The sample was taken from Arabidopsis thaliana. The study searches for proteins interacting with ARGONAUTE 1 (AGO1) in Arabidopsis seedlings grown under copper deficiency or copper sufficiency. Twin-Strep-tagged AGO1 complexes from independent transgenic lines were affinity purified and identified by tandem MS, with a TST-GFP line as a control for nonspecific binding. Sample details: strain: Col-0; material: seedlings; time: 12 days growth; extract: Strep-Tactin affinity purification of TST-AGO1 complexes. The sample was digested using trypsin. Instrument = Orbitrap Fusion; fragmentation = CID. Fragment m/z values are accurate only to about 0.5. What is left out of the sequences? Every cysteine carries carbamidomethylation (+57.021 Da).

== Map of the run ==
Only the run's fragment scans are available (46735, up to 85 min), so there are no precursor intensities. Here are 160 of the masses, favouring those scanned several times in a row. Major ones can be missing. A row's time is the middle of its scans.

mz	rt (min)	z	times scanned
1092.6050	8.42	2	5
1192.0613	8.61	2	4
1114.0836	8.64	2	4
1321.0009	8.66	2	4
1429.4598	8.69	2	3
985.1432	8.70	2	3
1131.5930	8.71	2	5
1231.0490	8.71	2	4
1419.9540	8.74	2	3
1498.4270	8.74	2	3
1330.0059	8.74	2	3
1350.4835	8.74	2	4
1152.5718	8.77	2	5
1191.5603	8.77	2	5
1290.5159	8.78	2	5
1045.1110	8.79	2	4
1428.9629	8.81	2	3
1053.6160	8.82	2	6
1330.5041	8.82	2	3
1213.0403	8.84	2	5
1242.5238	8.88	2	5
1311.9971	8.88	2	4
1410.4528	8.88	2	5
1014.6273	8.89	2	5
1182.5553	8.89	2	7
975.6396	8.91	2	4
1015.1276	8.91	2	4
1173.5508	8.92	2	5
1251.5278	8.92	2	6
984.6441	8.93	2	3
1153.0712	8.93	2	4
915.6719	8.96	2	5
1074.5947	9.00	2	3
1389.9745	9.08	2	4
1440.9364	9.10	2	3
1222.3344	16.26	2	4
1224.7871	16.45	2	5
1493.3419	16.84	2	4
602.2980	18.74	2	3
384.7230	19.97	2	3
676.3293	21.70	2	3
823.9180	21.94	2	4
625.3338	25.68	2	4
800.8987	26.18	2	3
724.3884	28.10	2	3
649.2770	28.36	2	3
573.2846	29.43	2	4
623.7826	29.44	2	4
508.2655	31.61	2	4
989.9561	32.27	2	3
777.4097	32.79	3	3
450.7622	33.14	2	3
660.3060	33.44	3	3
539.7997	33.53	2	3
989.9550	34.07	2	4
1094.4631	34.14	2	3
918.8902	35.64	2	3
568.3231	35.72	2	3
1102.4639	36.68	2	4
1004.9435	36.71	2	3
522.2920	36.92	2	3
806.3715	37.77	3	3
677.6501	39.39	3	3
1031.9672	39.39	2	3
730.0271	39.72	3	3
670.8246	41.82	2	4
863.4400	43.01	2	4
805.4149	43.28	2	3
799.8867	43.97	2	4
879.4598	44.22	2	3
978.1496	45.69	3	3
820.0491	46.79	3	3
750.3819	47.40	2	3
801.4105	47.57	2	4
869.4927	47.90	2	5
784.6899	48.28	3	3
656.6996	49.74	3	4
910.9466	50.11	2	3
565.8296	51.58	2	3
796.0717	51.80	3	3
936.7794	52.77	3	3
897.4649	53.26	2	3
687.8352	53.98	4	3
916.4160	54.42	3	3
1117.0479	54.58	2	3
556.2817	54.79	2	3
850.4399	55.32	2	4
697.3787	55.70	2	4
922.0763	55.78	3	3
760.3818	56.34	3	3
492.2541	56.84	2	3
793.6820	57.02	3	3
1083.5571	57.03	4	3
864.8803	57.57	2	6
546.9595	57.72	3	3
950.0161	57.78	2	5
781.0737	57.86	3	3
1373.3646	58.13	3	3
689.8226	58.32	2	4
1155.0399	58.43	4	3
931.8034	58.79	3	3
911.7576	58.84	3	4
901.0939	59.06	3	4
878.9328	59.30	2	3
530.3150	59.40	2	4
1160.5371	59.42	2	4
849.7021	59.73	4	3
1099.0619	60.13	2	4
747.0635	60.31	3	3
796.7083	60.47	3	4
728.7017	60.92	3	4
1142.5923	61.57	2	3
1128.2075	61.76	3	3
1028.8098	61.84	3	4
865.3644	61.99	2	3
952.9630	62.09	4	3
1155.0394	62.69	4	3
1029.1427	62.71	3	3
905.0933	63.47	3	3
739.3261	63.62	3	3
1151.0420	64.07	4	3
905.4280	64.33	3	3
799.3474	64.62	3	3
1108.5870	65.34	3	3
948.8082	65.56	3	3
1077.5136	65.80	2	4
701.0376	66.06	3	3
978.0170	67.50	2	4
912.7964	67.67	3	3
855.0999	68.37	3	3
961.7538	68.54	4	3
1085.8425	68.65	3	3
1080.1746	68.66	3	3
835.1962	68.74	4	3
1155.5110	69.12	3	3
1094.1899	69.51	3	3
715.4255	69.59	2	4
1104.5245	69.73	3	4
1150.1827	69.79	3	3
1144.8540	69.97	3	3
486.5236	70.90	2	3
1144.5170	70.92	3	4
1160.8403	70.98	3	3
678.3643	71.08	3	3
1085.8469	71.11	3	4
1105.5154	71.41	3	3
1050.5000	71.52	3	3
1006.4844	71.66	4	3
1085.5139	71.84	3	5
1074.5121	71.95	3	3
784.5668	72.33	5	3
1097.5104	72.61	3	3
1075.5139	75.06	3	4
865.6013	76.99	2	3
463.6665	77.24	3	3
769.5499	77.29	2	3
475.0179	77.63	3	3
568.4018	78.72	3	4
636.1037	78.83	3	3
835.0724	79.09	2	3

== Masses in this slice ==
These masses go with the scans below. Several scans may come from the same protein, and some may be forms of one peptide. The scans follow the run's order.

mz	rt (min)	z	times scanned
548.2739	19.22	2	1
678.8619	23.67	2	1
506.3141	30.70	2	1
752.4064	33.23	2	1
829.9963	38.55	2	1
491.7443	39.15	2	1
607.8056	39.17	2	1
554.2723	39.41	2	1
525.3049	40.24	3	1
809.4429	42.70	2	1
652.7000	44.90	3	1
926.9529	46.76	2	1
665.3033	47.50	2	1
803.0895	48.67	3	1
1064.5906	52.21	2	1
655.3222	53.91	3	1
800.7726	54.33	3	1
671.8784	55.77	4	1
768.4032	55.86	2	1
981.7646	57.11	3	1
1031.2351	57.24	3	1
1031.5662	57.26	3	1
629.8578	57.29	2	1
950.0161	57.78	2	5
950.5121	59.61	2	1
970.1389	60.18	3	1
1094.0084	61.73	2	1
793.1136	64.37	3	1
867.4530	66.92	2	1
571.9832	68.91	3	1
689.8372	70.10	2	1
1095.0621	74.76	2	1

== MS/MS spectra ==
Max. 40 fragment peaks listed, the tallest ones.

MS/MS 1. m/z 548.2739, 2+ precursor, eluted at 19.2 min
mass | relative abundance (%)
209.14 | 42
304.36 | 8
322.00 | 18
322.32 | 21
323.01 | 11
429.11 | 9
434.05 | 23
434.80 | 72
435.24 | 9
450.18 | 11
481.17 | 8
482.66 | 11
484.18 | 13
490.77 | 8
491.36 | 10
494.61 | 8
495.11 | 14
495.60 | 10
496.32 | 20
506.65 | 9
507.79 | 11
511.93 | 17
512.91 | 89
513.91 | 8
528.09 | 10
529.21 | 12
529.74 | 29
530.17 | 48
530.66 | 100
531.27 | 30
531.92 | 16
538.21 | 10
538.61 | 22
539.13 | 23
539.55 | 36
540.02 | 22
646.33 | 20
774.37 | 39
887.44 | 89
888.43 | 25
Rank 1: AHLQCGPGQK, probability 0.99
From: Beta-galactosidase 1 (BGAL1, Q9SCW1)
Peak identities: b2 209.14, b3 322.32, b4 450.18, y9(2+) 512.91, p-H2O(2+) 539.55, y6 646.33, y7 774.37, y8 887.44, y8 13C 888.43

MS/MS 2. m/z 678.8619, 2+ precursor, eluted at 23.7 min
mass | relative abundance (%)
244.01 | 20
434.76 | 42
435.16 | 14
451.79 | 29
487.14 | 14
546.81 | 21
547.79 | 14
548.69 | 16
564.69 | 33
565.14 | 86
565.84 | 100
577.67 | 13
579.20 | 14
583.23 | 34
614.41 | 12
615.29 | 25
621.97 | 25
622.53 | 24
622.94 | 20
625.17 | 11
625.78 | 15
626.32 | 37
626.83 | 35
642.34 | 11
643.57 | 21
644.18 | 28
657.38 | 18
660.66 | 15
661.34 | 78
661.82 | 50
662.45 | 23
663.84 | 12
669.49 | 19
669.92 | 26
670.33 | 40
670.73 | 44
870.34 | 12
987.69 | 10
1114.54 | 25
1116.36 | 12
Rank 1: no confident match

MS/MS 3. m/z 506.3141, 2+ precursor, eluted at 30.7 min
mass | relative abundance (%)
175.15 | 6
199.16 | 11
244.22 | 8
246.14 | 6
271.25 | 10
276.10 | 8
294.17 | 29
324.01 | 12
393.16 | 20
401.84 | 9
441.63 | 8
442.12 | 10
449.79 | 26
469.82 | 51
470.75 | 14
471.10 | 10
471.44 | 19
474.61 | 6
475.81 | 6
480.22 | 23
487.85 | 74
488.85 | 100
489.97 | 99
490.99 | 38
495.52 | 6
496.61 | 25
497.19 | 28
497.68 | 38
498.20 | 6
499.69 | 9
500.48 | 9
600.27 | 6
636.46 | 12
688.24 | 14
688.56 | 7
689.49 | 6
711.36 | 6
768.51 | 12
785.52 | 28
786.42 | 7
Rank 1: ILGKENLPK, probability 0.65; or none of these, probability 0.35
From: Uncharacterized protein F8M21_160 (F8M21_160, Q9LXF5), if the peptide is right
Peak identities: a2 199.16, y2 244.22, b5(2+) 271.25, y8(2+) 449.79, y4 471.44, p-H2O(2+) 497.68, y5 600.27, y6-NH3 711.36, b7 768.51, y7 785.52, y7 13C 786.42

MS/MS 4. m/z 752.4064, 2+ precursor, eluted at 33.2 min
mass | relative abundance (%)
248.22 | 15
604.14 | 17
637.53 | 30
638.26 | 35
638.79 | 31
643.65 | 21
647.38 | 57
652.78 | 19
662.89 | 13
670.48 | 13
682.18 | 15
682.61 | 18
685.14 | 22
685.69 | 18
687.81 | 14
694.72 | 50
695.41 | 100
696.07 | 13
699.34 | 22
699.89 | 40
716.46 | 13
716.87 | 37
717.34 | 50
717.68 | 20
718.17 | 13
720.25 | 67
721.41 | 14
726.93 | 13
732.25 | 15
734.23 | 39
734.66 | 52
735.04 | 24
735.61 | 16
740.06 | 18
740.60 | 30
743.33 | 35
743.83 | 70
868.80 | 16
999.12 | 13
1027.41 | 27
Rank 1: ISTGAQNDLEKVTK, probability 0.90
From: ATP-dependent zinc metalloprotease FTSH 3, mitochondrial (FTSH3, Q84WU8) (or a close relative)
Peak identities: y2 248.22, y5 604.14, y13(2+) 696.07, y6-H2O 699.34, y6 717.34, p-H2O(2+) 743.83

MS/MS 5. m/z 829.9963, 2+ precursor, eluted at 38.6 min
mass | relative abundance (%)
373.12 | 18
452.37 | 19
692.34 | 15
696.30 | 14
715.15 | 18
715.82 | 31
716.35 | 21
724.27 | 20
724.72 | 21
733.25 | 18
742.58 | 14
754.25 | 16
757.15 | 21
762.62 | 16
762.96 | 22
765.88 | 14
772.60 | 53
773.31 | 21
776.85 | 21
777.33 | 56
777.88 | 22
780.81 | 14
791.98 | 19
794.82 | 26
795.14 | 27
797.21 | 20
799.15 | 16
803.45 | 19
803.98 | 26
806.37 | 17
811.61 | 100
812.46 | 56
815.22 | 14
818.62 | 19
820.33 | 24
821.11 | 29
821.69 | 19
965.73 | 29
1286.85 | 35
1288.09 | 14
Rank 1: DLKEHVIKPIIPEK, probability 0.90
From: S-adenosylmethionine synthase 2 (SAM2, P17562)
Peak identities: y3 373.12, y6 696.30, y12(2+) 715.82, b13(2+) 757.15, y13(2+) 772.60, p-H2O(2+) 821.11, b11 1286.85

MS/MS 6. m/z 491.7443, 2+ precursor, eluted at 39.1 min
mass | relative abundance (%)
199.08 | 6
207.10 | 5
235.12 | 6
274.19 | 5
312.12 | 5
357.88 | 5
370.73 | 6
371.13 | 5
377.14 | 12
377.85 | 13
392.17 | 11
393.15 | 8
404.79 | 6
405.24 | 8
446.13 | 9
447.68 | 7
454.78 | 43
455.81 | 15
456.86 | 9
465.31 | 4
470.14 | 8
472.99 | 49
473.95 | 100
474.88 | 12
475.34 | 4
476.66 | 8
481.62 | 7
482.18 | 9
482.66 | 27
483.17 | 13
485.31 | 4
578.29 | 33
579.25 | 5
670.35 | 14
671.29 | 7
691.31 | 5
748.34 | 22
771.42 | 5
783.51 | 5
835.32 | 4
Rank 1: FSGLGQMSR, probability 0.99
From: Protein HIGH CHLOROPHYLL FLUORESCENCE PHENOTYPE 173, chloroplastic (HCF173, Q8W4D6)
Peak identities: a2 207.10, b2 235.12, b3-H2O 274.19, a4 377.14, y3 393.15, b4 405.24, p-H2O(2+) 482.66, y5 578.29, y5 13C 579.25, y6 691.31, y7 748.34, y8 835.32

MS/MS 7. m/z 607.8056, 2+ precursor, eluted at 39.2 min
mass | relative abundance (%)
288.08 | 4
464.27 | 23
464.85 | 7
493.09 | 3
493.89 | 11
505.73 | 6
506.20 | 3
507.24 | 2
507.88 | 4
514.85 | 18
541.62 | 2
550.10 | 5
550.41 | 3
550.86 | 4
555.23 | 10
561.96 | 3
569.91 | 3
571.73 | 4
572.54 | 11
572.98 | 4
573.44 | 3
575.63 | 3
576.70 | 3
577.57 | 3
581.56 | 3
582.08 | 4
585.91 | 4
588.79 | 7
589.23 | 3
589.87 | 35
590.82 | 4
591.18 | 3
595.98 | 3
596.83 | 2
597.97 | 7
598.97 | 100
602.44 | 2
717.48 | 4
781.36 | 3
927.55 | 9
Rank 1: ADTPIDANEIR, probability 0.99
From: T4O12.22 (Q9LQR7)
Peak identities: y8(2+) 464.27, y9(2+) 514.85, y10(2+) 572.54, p-H2O(2+) 598.97, y5 602.44, y6 717.48, b8-NH3 781.36, y8 or b9 927.55

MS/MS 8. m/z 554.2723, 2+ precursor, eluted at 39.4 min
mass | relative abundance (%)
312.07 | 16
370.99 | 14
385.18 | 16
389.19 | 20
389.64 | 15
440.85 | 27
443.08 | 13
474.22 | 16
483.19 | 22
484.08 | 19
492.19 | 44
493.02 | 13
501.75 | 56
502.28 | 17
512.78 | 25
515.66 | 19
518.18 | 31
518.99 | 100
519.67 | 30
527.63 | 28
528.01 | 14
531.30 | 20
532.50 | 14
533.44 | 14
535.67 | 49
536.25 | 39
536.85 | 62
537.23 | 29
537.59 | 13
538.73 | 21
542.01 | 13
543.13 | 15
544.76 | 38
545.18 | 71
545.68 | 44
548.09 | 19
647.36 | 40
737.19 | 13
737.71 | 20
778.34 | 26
Rank 1: ETVMEETIR, probability 0.99
From: hypothetical protein (AT9943_LOCUS21098, A0A7G2FD39)
Peak identities: b3-H2O 312.07, y3 389.19, b4-H2O 443.08, y4 518.18, p-H2O(2+) 545.18, y5 647.36, y6 778.34

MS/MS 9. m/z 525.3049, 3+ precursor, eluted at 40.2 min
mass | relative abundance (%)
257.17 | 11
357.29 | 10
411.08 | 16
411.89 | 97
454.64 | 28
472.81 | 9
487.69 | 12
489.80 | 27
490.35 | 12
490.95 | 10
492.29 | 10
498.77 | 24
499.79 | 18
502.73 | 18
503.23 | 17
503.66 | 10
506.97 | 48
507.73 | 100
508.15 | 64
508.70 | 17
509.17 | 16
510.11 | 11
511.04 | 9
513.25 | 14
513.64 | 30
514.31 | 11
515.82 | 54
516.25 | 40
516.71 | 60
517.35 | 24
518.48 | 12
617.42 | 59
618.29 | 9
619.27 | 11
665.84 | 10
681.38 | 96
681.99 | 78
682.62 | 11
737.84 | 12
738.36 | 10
Rank 1: VLKYDIEAERLPK, probability 0.99
From: Putative clathrin assembly protein At1g14910 (At1g14910, P94017) (or a close relative)
Peak identities: y3 or y6(2+) 357.29, y10(3+) 411.89, y4 513.64, y10(2+) 617.42, b5 619.27, b11(2+) 665.84, y11(2+) 681.38, y12(2+) 737.84

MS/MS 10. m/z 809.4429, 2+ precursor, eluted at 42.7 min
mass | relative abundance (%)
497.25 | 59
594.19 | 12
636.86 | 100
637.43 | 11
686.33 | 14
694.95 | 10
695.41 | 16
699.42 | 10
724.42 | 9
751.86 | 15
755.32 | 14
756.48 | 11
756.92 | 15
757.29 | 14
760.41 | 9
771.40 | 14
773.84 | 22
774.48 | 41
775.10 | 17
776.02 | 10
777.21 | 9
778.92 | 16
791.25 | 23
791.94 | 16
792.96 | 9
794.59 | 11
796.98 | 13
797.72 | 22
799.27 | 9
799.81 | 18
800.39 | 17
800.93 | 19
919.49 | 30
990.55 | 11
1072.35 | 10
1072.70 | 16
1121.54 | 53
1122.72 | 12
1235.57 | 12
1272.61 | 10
Rank 1: VFVPGKAPIDYQGAR, probability 0.90
From: Protein disulfide-isomerase 2-3 (PDIL2-3, O48773)
Peak identities: y5 594.19, y12(2+) 636.86, y13(2+) 686.33, b7 699.42, p-H2O(2+) 800.39, y8 919.49, y9 990.55, y12 1272.61

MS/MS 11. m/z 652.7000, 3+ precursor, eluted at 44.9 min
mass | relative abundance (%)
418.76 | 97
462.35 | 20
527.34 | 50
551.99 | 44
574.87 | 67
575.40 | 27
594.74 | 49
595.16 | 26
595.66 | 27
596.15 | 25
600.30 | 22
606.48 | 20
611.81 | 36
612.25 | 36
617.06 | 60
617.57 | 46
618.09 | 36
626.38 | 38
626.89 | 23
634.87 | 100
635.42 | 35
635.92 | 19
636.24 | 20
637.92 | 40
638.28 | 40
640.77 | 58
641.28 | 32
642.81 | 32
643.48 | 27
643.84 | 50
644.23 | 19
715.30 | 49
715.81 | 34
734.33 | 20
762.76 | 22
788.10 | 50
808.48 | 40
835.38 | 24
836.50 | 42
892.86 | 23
Rank 1: KLDVAPPSPQSPPSPPTLK, probability 0.90
From: Protein HIGH CHLOROPHYLL FLUORESCENCE PHENOTYPE 173, chloroplastic (HCF173, Q8W4D6)
Peak identities: y9(2+) 462.35, b5 527.34, y11(2+) 574.87, b12-H2O(2+) 600.30, b6-H2O 606.48, y14(2+) 715.30, b8 808.48, y8 836.50

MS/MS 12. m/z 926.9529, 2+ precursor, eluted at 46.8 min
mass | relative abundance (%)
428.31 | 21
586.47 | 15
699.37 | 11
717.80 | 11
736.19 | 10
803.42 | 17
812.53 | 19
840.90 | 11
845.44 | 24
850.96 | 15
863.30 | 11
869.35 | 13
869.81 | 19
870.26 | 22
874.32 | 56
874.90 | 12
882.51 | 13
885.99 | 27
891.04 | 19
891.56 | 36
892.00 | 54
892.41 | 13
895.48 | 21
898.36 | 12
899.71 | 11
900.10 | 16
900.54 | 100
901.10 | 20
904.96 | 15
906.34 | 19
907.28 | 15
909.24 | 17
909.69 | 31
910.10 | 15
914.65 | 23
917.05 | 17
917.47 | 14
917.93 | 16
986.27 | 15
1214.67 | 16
Rank 1: SCFEDNKCLISAPALK, probability 0.90
From: Cytosolic Fe-S cluster assembly factor NBP35 (NBP35, Q8H1Q2)
Peak identities: y4 428.31, y6 586.47, y7 699.37, b6-NH3 736.19, y14(2+) 803.42, y8 812.53, b7-H2O 863.30, y11 1214.67

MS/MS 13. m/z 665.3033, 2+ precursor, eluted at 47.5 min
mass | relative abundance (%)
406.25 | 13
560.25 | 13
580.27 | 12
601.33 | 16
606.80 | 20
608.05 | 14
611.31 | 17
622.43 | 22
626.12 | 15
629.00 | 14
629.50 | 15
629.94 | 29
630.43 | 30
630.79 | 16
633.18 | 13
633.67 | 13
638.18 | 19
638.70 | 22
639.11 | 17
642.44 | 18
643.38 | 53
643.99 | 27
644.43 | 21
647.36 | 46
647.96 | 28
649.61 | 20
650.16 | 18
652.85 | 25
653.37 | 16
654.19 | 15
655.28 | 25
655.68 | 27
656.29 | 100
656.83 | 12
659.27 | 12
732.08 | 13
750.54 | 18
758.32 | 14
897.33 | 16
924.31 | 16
Rank 1: (-17.03)-QGTYFQDTTASK, probability 0.90
From: Protein HIGH CHLOROPHYLL FLUORESCENCE PHENOTYPE 173, chloroplastic (HCF173, Q8W4D6)
Peak identities: y4 406.25, b5 580.27, y6 622.43, p-H2O(2+) 656.29, y7 750.54, y8 897.33, b8 924.31

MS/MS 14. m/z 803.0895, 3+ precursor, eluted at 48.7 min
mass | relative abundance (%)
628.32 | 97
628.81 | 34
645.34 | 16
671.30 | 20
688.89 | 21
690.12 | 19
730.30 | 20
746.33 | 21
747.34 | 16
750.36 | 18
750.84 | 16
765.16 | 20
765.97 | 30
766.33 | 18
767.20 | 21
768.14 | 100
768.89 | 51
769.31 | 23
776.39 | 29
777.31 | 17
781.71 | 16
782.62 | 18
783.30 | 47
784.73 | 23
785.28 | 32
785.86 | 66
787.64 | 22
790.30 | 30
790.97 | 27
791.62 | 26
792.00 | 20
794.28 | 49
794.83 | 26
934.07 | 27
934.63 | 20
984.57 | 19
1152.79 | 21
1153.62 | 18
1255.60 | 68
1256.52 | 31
Rank 1: VLQSLKDSPAIPDDEKYSFVR, probability 0.90
From: transaldolase (At1g12230, F4IC59)
Peak identities: y10(2+) 628.32, y5 671.30, y16(2+) 934.07, b11 1152.79, b11 13C 1153.62, y10 1255.60, y10 13C 1256.52

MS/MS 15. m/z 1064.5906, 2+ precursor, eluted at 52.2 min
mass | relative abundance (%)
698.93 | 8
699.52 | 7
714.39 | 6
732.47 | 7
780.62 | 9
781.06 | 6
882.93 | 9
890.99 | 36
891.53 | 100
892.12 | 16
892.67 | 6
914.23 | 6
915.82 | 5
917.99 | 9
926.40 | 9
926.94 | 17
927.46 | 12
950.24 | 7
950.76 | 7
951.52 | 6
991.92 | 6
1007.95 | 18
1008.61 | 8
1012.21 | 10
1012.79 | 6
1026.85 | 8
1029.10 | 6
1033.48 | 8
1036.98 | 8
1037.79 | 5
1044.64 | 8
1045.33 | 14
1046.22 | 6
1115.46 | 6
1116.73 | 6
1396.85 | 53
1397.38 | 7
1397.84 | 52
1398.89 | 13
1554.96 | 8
Rank 1: LYAPESAPALALNAQIEKTK, probability 0.90
From: Photosystem I reaction center subunit III, chloroplastic (PSAF, Q9SHE8)
Peak identities: y13(2+) 698.93, b7-H2O 714.39, b7 732.47, y17(2+) 890.99, y18(2+) 926.94, y19(2+) 1007.95, y9 1044.64, y13 1396.85, y15 1554.96

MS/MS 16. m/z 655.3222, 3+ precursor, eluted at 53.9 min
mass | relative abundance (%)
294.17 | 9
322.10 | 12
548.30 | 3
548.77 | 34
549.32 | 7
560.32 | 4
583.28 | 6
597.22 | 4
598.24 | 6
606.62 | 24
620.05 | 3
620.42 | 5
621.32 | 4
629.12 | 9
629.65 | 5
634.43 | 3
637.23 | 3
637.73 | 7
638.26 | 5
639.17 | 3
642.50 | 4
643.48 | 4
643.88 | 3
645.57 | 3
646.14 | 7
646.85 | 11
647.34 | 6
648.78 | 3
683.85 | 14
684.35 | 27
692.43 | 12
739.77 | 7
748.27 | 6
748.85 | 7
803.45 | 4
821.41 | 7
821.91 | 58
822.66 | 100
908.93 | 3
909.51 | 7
Rank 1: unidentified

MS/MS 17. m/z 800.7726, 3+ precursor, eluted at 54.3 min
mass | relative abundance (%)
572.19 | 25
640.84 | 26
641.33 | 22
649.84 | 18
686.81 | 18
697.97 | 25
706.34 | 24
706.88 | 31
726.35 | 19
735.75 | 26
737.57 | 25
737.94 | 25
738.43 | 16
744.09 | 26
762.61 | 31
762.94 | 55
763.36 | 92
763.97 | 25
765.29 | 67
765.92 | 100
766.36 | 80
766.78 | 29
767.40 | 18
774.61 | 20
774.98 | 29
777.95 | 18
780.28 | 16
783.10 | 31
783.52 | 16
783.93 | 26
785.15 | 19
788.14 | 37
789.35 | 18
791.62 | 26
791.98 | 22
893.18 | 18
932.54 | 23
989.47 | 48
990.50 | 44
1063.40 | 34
Rank 1: QLAELSGKGVTTIIGGGDSVAAVEK, probability 0.90
From: Phosphoglycerate kinase 3, cytosolic (PGK3, Q9SAJ4)
Peak identities: b13(2+) or y14-H2O(2+) 649.84, b14(2+) 706.88, b16(2+) 763.36, b17-H2O(2+) 783.10, b17(2+) 791.98, b19(2+) 893.18, y10 932.54, y11 989.47, b23(2+) 1063.40

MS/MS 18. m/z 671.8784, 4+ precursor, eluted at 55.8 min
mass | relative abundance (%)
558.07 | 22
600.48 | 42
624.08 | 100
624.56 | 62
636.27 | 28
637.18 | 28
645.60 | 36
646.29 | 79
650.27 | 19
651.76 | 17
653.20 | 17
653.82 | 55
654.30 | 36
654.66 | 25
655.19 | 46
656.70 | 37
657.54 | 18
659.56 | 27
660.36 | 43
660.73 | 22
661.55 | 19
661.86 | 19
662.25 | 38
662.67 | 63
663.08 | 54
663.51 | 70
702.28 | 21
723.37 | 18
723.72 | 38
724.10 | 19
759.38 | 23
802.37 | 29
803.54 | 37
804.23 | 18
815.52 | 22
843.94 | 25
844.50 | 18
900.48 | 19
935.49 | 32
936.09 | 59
Rank 1: KLESSLKLYAPESAPALALNAQIEK, probability 0.90
From: Photosystem I reaction center subunit III, chloroplastic (PSAF, Q9SHE8)
Peak identities: y13(2+) 663.51, y6 702.28, b13(2+) 724.10, b14(2+) 759.38, y7 815.52, b16(2+) 843.94, b17(2+) 900.48, b18(2+) 935.49

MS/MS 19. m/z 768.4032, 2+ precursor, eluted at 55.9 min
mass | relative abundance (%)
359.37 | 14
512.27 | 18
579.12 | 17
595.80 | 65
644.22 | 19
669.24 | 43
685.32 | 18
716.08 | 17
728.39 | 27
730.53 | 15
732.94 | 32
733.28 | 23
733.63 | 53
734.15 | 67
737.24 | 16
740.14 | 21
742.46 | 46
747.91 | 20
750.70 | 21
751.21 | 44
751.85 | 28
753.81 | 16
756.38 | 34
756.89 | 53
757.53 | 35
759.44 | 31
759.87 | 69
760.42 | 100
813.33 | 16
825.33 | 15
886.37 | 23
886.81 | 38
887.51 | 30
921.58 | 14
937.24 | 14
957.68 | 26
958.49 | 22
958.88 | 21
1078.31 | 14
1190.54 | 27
Rank 1: VNSDYAELDVAIVK, probability 0.90
From: Putative clathrin assembly protein At1g14910 (At1g14910, P94017)
Peak identities: y3 359.37, b5 579.12, y6 644.22, y7 757.53, p-H2O(2+) 759.87, y8 886.81, y9 957.68

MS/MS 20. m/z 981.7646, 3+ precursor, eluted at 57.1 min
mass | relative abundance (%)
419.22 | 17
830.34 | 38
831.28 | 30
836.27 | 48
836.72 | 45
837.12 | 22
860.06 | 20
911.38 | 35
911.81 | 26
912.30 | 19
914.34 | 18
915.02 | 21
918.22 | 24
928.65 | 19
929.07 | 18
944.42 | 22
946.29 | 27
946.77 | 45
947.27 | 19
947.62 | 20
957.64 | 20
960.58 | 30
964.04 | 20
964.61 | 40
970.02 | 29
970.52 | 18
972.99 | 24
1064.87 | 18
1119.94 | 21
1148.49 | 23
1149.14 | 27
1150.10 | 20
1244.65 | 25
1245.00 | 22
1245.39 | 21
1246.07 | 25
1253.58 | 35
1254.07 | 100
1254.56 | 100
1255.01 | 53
Rank 1: no peptide assigned

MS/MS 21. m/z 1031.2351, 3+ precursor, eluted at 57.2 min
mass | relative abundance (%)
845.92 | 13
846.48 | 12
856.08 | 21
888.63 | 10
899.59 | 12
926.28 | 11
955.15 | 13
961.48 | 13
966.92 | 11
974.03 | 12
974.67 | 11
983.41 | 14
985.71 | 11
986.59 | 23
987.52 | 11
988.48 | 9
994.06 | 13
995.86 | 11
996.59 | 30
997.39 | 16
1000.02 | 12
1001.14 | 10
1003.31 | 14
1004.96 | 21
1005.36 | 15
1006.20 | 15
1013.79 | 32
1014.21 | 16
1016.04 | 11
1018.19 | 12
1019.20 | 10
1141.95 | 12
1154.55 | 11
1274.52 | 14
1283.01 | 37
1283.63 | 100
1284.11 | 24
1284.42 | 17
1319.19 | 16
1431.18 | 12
Rank 1: KLDVAPPSPQSPPSPPTLKLDDVNPVGLGR, probability 0.60; or none of these, probability 0.40
From: Protein HIGH CHLOROPHYLL FLUORESCENCE PHENOTYPE 173, chloroplastic (HCF173, Q8W4D6), if the peptide is right
Peak identities: y16(2+) 845.92, y25(3+) 856.08, y19(2+) 986.59, y11 1154.55, y25(2+) 1283.63, y26(2+) 1319.19

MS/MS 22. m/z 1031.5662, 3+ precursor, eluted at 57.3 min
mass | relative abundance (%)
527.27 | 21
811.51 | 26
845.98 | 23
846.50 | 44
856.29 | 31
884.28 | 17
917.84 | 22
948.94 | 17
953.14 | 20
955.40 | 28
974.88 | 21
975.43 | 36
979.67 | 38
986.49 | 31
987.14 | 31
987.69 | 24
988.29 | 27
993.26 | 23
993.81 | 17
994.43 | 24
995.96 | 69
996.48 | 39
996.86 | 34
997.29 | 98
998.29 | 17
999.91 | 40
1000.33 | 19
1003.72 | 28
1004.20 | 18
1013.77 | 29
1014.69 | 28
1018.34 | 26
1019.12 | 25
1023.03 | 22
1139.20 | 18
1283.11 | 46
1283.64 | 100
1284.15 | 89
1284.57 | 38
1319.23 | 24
Rank 1: KLDVAPPSPQSPPSPPTLKLDDVNPVGLGR selected as M+1, probability 0.40; or KLDVAPPSPQ(+0.98)SPPSPPTLKLDDVNPVGLGR, probability 0.05; or none of these, probability 0.55
The extra dalton could be deamidation or an isotope peak.
From: Protein HIGH CHLOROPHYLL FLUORESCENCE PHENOTYPE 173, chloroplastic (HCF173, Q8W4D6), if the peptide is right
Peak identities (first sequence): b5 527.27, y8 811.51, y16(2+) 845.98, y19(2+) 986.49, y25(2+) 1283.64

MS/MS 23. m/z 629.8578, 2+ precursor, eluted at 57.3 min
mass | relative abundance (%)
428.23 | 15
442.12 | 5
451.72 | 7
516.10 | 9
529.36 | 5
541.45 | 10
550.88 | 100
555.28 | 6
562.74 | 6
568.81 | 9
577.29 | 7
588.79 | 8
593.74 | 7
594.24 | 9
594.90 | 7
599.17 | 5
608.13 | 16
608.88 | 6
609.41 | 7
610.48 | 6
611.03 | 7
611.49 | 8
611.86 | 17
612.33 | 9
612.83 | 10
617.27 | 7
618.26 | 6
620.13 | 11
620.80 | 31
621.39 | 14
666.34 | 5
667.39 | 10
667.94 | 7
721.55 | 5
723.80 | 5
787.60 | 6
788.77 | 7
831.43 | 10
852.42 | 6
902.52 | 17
Rank 1: ASPSEFVIPLAK, probability 0.90
From: Auxin response factor 6 (ARF6, Q9ZTX8)
Peak identities: y4 428.23, y5 541.45, y10(2+) 550.88, y11(2+) 594.24, p-H2O(2+) 620.80, y7 787.60, b8 831.43

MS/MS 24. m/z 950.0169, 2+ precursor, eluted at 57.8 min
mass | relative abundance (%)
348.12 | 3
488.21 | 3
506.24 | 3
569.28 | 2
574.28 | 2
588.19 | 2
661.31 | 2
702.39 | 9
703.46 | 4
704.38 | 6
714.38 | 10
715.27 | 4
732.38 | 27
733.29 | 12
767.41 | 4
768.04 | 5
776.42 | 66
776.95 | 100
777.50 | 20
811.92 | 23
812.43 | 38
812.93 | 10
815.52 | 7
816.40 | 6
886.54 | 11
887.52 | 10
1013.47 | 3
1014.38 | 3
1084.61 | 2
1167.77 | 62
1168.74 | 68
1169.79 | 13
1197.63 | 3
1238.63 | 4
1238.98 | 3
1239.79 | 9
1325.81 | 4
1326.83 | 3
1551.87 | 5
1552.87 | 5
Compared with scan 15, the neutral mass is about 229.15 Da lighter. Shared peaks include that scan's b7. Shifted by that mass, divided by the ion's charge: scan 15's y9 to 815.52 (y7 here), y13 to 1167.77 (y11 here), y15 to 1325.81 (y13 here), y17(2+) to 776.42 (y15(2+) here), y18(2+) to 812.43 (y16(2+) here).
Rank 1: LYAPESAPALALNAQIEK, probability 0.99
From: Photosystem I reaction center subunit III, chloroplastic (PSAF, Q9SHE8)
Peak identities: b3 348.12, b5 574.28, b6 661.31, y6 702.39, y6 13C 703.46, a7 704.38, b7-H2O 714.38, b7-H2O 13C 715.27, b7 732.38, b7 13C 733.29, y15-H2O(2+) 767.41, y15(2+) 776.42, y16(2+) 812.43, y7 815.52, y8 886.54, b10 1013.47, b11 1084.61, y11 1167.77, b12 1197.63, y12 1238.63, y13 1325.81, y13 13C 1326.83, y15 1551.87, y15 13C 1552.87

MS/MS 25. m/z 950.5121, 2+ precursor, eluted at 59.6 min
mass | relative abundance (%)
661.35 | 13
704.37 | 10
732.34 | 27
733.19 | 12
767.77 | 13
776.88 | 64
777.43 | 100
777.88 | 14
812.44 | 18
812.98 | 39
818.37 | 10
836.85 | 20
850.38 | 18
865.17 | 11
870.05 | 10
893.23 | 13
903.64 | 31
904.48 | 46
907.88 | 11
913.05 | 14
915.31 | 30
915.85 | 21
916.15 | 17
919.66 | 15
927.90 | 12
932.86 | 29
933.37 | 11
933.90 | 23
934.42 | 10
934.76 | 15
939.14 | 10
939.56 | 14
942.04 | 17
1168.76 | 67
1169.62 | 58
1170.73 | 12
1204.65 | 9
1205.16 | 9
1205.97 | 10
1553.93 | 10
Rank 1: LYAPESAPALALN(+0.98)AQIEK, probability 0.15; or LYAPESAPALALNAQ(+0.98)IEK, probability 0.10; or none of these, probability 0.75
The peaks do not settle the modification site.
From: Photosystem I reaction center subunit III, chloroplastic (PSAF, Q9SHE8), if the peptide is right
Peak identities (first sequence): b6 661.35, a7 704.37, b7 732.34, b7 13C 733.19, y15(2+) 776.88, y16(2+) or b8-NH3 812.44, y11 1168.76, y11 13C 1169.62

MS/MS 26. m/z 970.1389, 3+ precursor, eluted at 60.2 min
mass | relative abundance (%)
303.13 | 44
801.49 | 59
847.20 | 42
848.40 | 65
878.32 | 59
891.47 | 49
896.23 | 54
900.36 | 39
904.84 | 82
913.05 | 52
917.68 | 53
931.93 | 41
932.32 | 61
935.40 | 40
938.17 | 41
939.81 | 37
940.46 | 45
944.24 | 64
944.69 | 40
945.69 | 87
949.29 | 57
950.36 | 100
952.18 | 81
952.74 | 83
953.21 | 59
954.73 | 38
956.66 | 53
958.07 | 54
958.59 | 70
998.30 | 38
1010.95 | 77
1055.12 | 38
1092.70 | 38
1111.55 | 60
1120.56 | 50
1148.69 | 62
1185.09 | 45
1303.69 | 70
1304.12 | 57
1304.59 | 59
Rank 1: FDNYGKYGLLCGSDGLPHLIVNGDQR, probability 0.90
From: Photosystem I reaction center subunit III, chloroplastic (PSAF, Q9SHE8)
Peak identities: y2 303.13, y7 801.49, b18(2+) 998.30, y19(2+) 1010.95, y20(2+) 1092.70, y10 1148.69, y22(2+) 1185.09, b24(2+) 1303.69

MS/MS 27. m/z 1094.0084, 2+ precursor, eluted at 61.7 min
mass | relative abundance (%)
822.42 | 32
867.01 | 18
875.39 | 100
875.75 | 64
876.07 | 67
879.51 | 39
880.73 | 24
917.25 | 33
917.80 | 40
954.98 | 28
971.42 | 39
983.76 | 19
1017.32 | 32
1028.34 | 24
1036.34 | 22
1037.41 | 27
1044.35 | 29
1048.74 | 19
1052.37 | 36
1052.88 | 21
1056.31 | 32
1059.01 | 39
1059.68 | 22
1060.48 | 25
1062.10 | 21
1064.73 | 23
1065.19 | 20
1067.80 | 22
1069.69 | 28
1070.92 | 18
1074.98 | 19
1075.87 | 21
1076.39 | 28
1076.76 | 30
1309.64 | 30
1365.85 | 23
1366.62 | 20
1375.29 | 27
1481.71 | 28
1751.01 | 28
Rank 1: unidentified

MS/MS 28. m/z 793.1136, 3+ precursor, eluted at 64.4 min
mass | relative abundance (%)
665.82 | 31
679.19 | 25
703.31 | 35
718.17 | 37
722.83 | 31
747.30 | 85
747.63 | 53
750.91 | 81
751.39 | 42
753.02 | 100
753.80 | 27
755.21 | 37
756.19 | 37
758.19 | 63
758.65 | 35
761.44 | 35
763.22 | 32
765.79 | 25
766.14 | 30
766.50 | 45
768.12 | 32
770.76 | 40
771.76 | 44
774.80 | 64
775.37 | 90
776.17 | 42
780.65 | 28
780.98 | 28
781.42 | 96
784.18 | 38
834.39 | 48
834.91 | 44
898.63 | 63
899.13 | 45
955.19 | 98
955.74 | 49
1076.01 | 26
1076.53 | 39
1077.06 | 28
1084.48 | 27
Rank 1: ILEILQYVAAQSTPRPQPPQK, probability 0.90
From: hypothetical protein (AT9943_LOCUS21098, A0A7G2FD39)
Peak identities: y13(2+) 703.31, y14(2+) 753.02, y15(2+) 834.39, y16(2+) 898.63, y17(2+) or b17(2+) 955.19, y19(2+) 1076.53

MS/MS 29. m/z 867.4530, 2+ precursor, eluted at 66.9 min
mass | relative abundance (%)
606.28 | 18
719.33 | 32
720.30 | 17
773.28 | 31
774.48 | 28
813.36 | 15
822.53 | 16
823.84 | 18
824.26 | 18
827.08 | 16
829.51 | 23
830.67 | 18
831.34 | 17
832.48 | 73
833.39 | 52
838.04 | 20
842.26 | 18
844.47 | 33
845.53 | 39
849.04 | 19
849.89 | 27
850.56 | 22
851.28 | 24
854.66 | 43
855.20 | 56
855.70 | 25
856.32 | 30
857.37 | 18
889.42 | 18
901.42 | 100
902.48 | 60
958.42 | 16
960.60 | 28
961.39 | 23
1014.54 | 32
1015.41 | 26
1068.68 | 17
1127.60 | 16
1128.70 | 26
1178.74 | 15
Rank 1: YVDEVIIGAPWEVSR selected as M+1, probability 0.85; or none of these, probability 0.15
Peak identities: b5 606.28, b6 719.33, b6 13C 720.30, y6 773.28, b7 832.48, y7 844.47, b8 889.42, y8 901.42, y8 13C 902.48, b9 960.60, y9 1014.54, y10 1127.60

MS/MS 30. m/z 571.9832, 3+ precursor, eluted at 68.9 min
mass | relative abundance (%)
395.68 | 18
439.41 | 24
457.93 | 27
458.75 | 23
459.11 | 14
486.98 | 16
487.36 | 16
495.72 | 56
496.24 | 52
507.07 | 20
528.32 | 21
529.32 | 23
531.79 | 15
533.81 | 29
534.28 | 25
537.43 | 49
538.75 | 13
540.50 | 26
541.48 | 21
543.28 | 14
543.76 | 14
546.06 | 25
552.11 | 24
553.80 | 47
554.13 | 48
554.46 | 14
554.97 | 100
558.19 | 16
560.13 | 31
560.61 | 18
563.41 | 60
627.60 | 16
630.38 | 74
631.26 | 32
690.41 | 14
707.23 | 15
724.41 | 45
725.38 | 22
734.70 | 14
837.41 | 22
Rank 1: LNALQALLSCPTGSIR, probability 0.90
From: Uncharacterized protein AT4g33540 (T16L1.30, O81871)
Peak identities: y8(2+) 439.41, y9(2+) 495.72, b5 540.50, y6 630.38, y6 13C 631.26, b7 724.41, b7 13C 725.38, b8 837.41

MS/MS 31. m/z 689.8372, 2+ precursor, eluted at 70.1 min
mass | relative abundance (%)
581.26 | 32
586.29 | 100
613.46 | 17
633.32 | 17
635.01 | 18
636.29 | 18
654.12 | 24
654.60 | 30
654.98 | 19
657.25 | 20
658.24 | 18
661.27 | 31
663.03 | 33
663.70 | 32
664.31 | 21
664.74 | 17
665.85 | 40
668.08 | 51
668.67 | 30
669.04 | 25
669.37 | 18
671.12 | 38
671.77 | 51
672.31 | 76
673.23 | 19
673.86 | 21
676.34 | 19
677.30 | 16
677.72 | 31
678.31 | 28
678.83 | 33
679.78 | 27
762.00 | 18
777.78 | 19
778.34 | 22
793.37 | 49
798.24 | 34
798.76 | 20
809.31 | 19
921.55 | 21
Rank 1: (-17.03)-QDPYVVLEYGGR, probability 0.45; or LGTDAKECSVNGK, probability 0.20; or none of these, probability 0.35
Different peptides fit this precursor.
From: Uncharacterized protein AT4g34150 (At4g34150, O49490), if the peptide is right
Peak identities (first sequence): y5 581.26, b5 586.29, y7 793.37, b7 798.24

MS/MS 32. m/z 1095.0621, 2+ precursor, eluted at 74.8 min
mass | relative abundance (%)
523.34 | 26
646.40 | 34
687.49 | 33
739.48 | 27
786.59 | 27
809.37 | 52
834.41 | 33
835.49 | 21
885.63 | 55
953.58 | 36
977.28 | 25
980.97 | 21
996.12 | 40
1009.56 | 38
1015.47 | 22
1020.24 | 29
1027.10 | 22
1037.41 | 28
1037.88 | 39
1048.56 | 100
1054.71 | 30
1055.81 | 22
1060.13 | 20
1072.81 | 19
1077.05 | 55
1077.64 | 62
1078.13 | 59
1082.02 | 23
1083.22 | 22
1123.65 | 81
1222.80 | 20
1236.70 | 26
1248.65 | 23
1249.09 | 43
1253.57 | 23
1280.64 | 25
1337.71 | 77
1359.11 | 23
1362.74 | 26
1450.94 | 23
Rank 1: (-17.03)-QLAGGLDTLTLNSLYDDGALR, probability 0.90
From: Putative clathrin assembly protein At1g14910 (At1g14910, P94017)
Peak identities: b6 523.34, y6 646.40, b8 739.48, y7 809.37, b9-H2O or y15(2+) 834.41, b10 953.58, y9 1009.56, y10 1123.65, y11 1236.70, y12 1337.71, b14-H2O 1362.74, y13 1450.94

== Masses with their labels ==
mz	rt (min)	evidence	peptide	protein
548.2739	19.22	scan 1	AHLQCGPGQK	BGAL1
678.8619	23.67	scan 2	unlabelled	-
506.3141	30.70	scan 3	ILGKENLPK (uncertain)	Uncharacterized protein F8M21_160 (Q9LXF5), if the peptide is right
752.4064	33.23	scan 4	ISTGAQNDLEKVTK	FTSH3 (or a close relative)
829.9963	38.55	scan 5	DLKEHVIKPIIPEK	SAM2
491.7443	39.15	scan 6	FSGLGQMSR	HCF173
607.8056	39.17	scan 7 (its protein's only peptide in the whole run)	ADTPIDANEIR	T4O12.22 (Q9LQR7) (rests on one peptide)
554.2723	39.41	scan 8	ETVMEETIR	hypothetical protein (A0A7G2FD39)
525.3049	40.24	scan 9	VLKYDIEAERLPK	At1g14910 (or a close relative)
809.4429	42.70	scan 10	VFVPGKAPIDYQGAR	PDIL2-3
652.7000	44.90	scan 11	KLDVAPPSPQSPPSPPTLK	HCF173
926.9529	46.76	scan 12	SCFEDNKCLISAPALK	NBP35
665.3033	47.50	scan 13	(-17.03)-QGTYFQDTTASK	HCF173
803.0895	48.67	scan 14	VLQSLKDSPAIPDDEKYSFVR	transaldolase (F4IC59)
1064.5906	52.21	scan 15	LYAPESAPALALNAQIEKTK	PSAF
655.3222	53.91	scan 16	unlabelled	-
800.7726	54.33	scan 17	QLAELSGKGVTTIIGGGDSVAAVEK	PGK3
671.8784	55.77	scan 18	KLESSLKLYAPESAPALALNAQIEK	PSAF
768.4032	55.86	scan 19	VNSDYAELDVAIVK	At1g14910
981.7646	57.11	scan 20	unlabelled	-
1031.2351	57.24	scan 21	KLDVAPPSPQSPPSPPTLKLDDVNPVGLGR (uncertain)	HCF173, if the peptide is right
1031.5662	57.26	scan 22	KLDVAPPSPQSPPSPPTLKLDDVNPVGLGR selected as M+1 (only a guess)	HCF173, if the peptide is right
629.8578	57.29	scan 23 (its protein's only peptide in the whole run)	ASPSEFVIPLAK	ARF6 (rests on one peptide)
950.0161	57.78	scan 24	LYAPESAPALALNAQIEK	PSAF
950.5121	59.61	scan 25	LYAPESAPALALN(+0.98)AQIEK (only a guess)	PSAF, if the peptide is right
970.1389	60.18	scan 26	FDNYGKYGLLCGSDGLPHLIVNGDQR	PSAF
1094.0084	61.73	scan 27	unlabelled	-
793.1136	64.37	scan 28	ILEILQYVAAQSTPRPQPPQK	hypothetical protein (A0A7G2FD39)
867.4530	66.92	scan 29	YVDEVIIGAPWEVSR selected as M+1	-
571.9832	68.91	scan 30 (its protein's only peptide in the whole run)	LNALQALLSCPTGSIR	T16L1.30 (rests on one peptide)
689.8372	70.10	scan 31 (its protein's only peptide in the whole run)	(-17.03)-QDPYVVLEYGGR (only a guess)	Uncharacterized protein AT4g34150 (O49490), if the peptide is right (rests on one peptide)
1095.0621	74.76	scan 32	(-17.03)-QLAGGLDTLTLNSLYDDGALR	At1g14910

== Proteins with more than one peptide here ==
- Scans 6, 11 and 13: 3 peptides of Protein HIGH CHLOROPHYLL FLUORESCENCE PHENOTYPE 173, chloroplastic (HCF173, Q8W4D6). These scans cover residues 82-100, 124-132 and 298-309 of its 598 residues. Scans 21 and 22 may belong here too.
- Scans 8 and 28: 2 peptides of hypothetical protein (AT9943_LOCUS21098, A0A7G2FD39). These scans cover residues 1111-1131 and 1227-1235 of its 1250 residues.
- Scans 9, 19 and 32: 3 peptides of Putative clathrin assembly protein At1g14910 (At1g14910, P94017). These scans cover residues 25-38, 156-168 and 446-466 of its 692 residues. 1 of the peptides could also come from a close relative.
- Scans 15, 18, 24 and 26: 4 peptides of Photosystem I reaction center subunit III, chloroplastic (PSAF, Q9SHE8). These scans cover residues 91-117 and 120-145 of its 221 residues. Scan 25 may belong here too.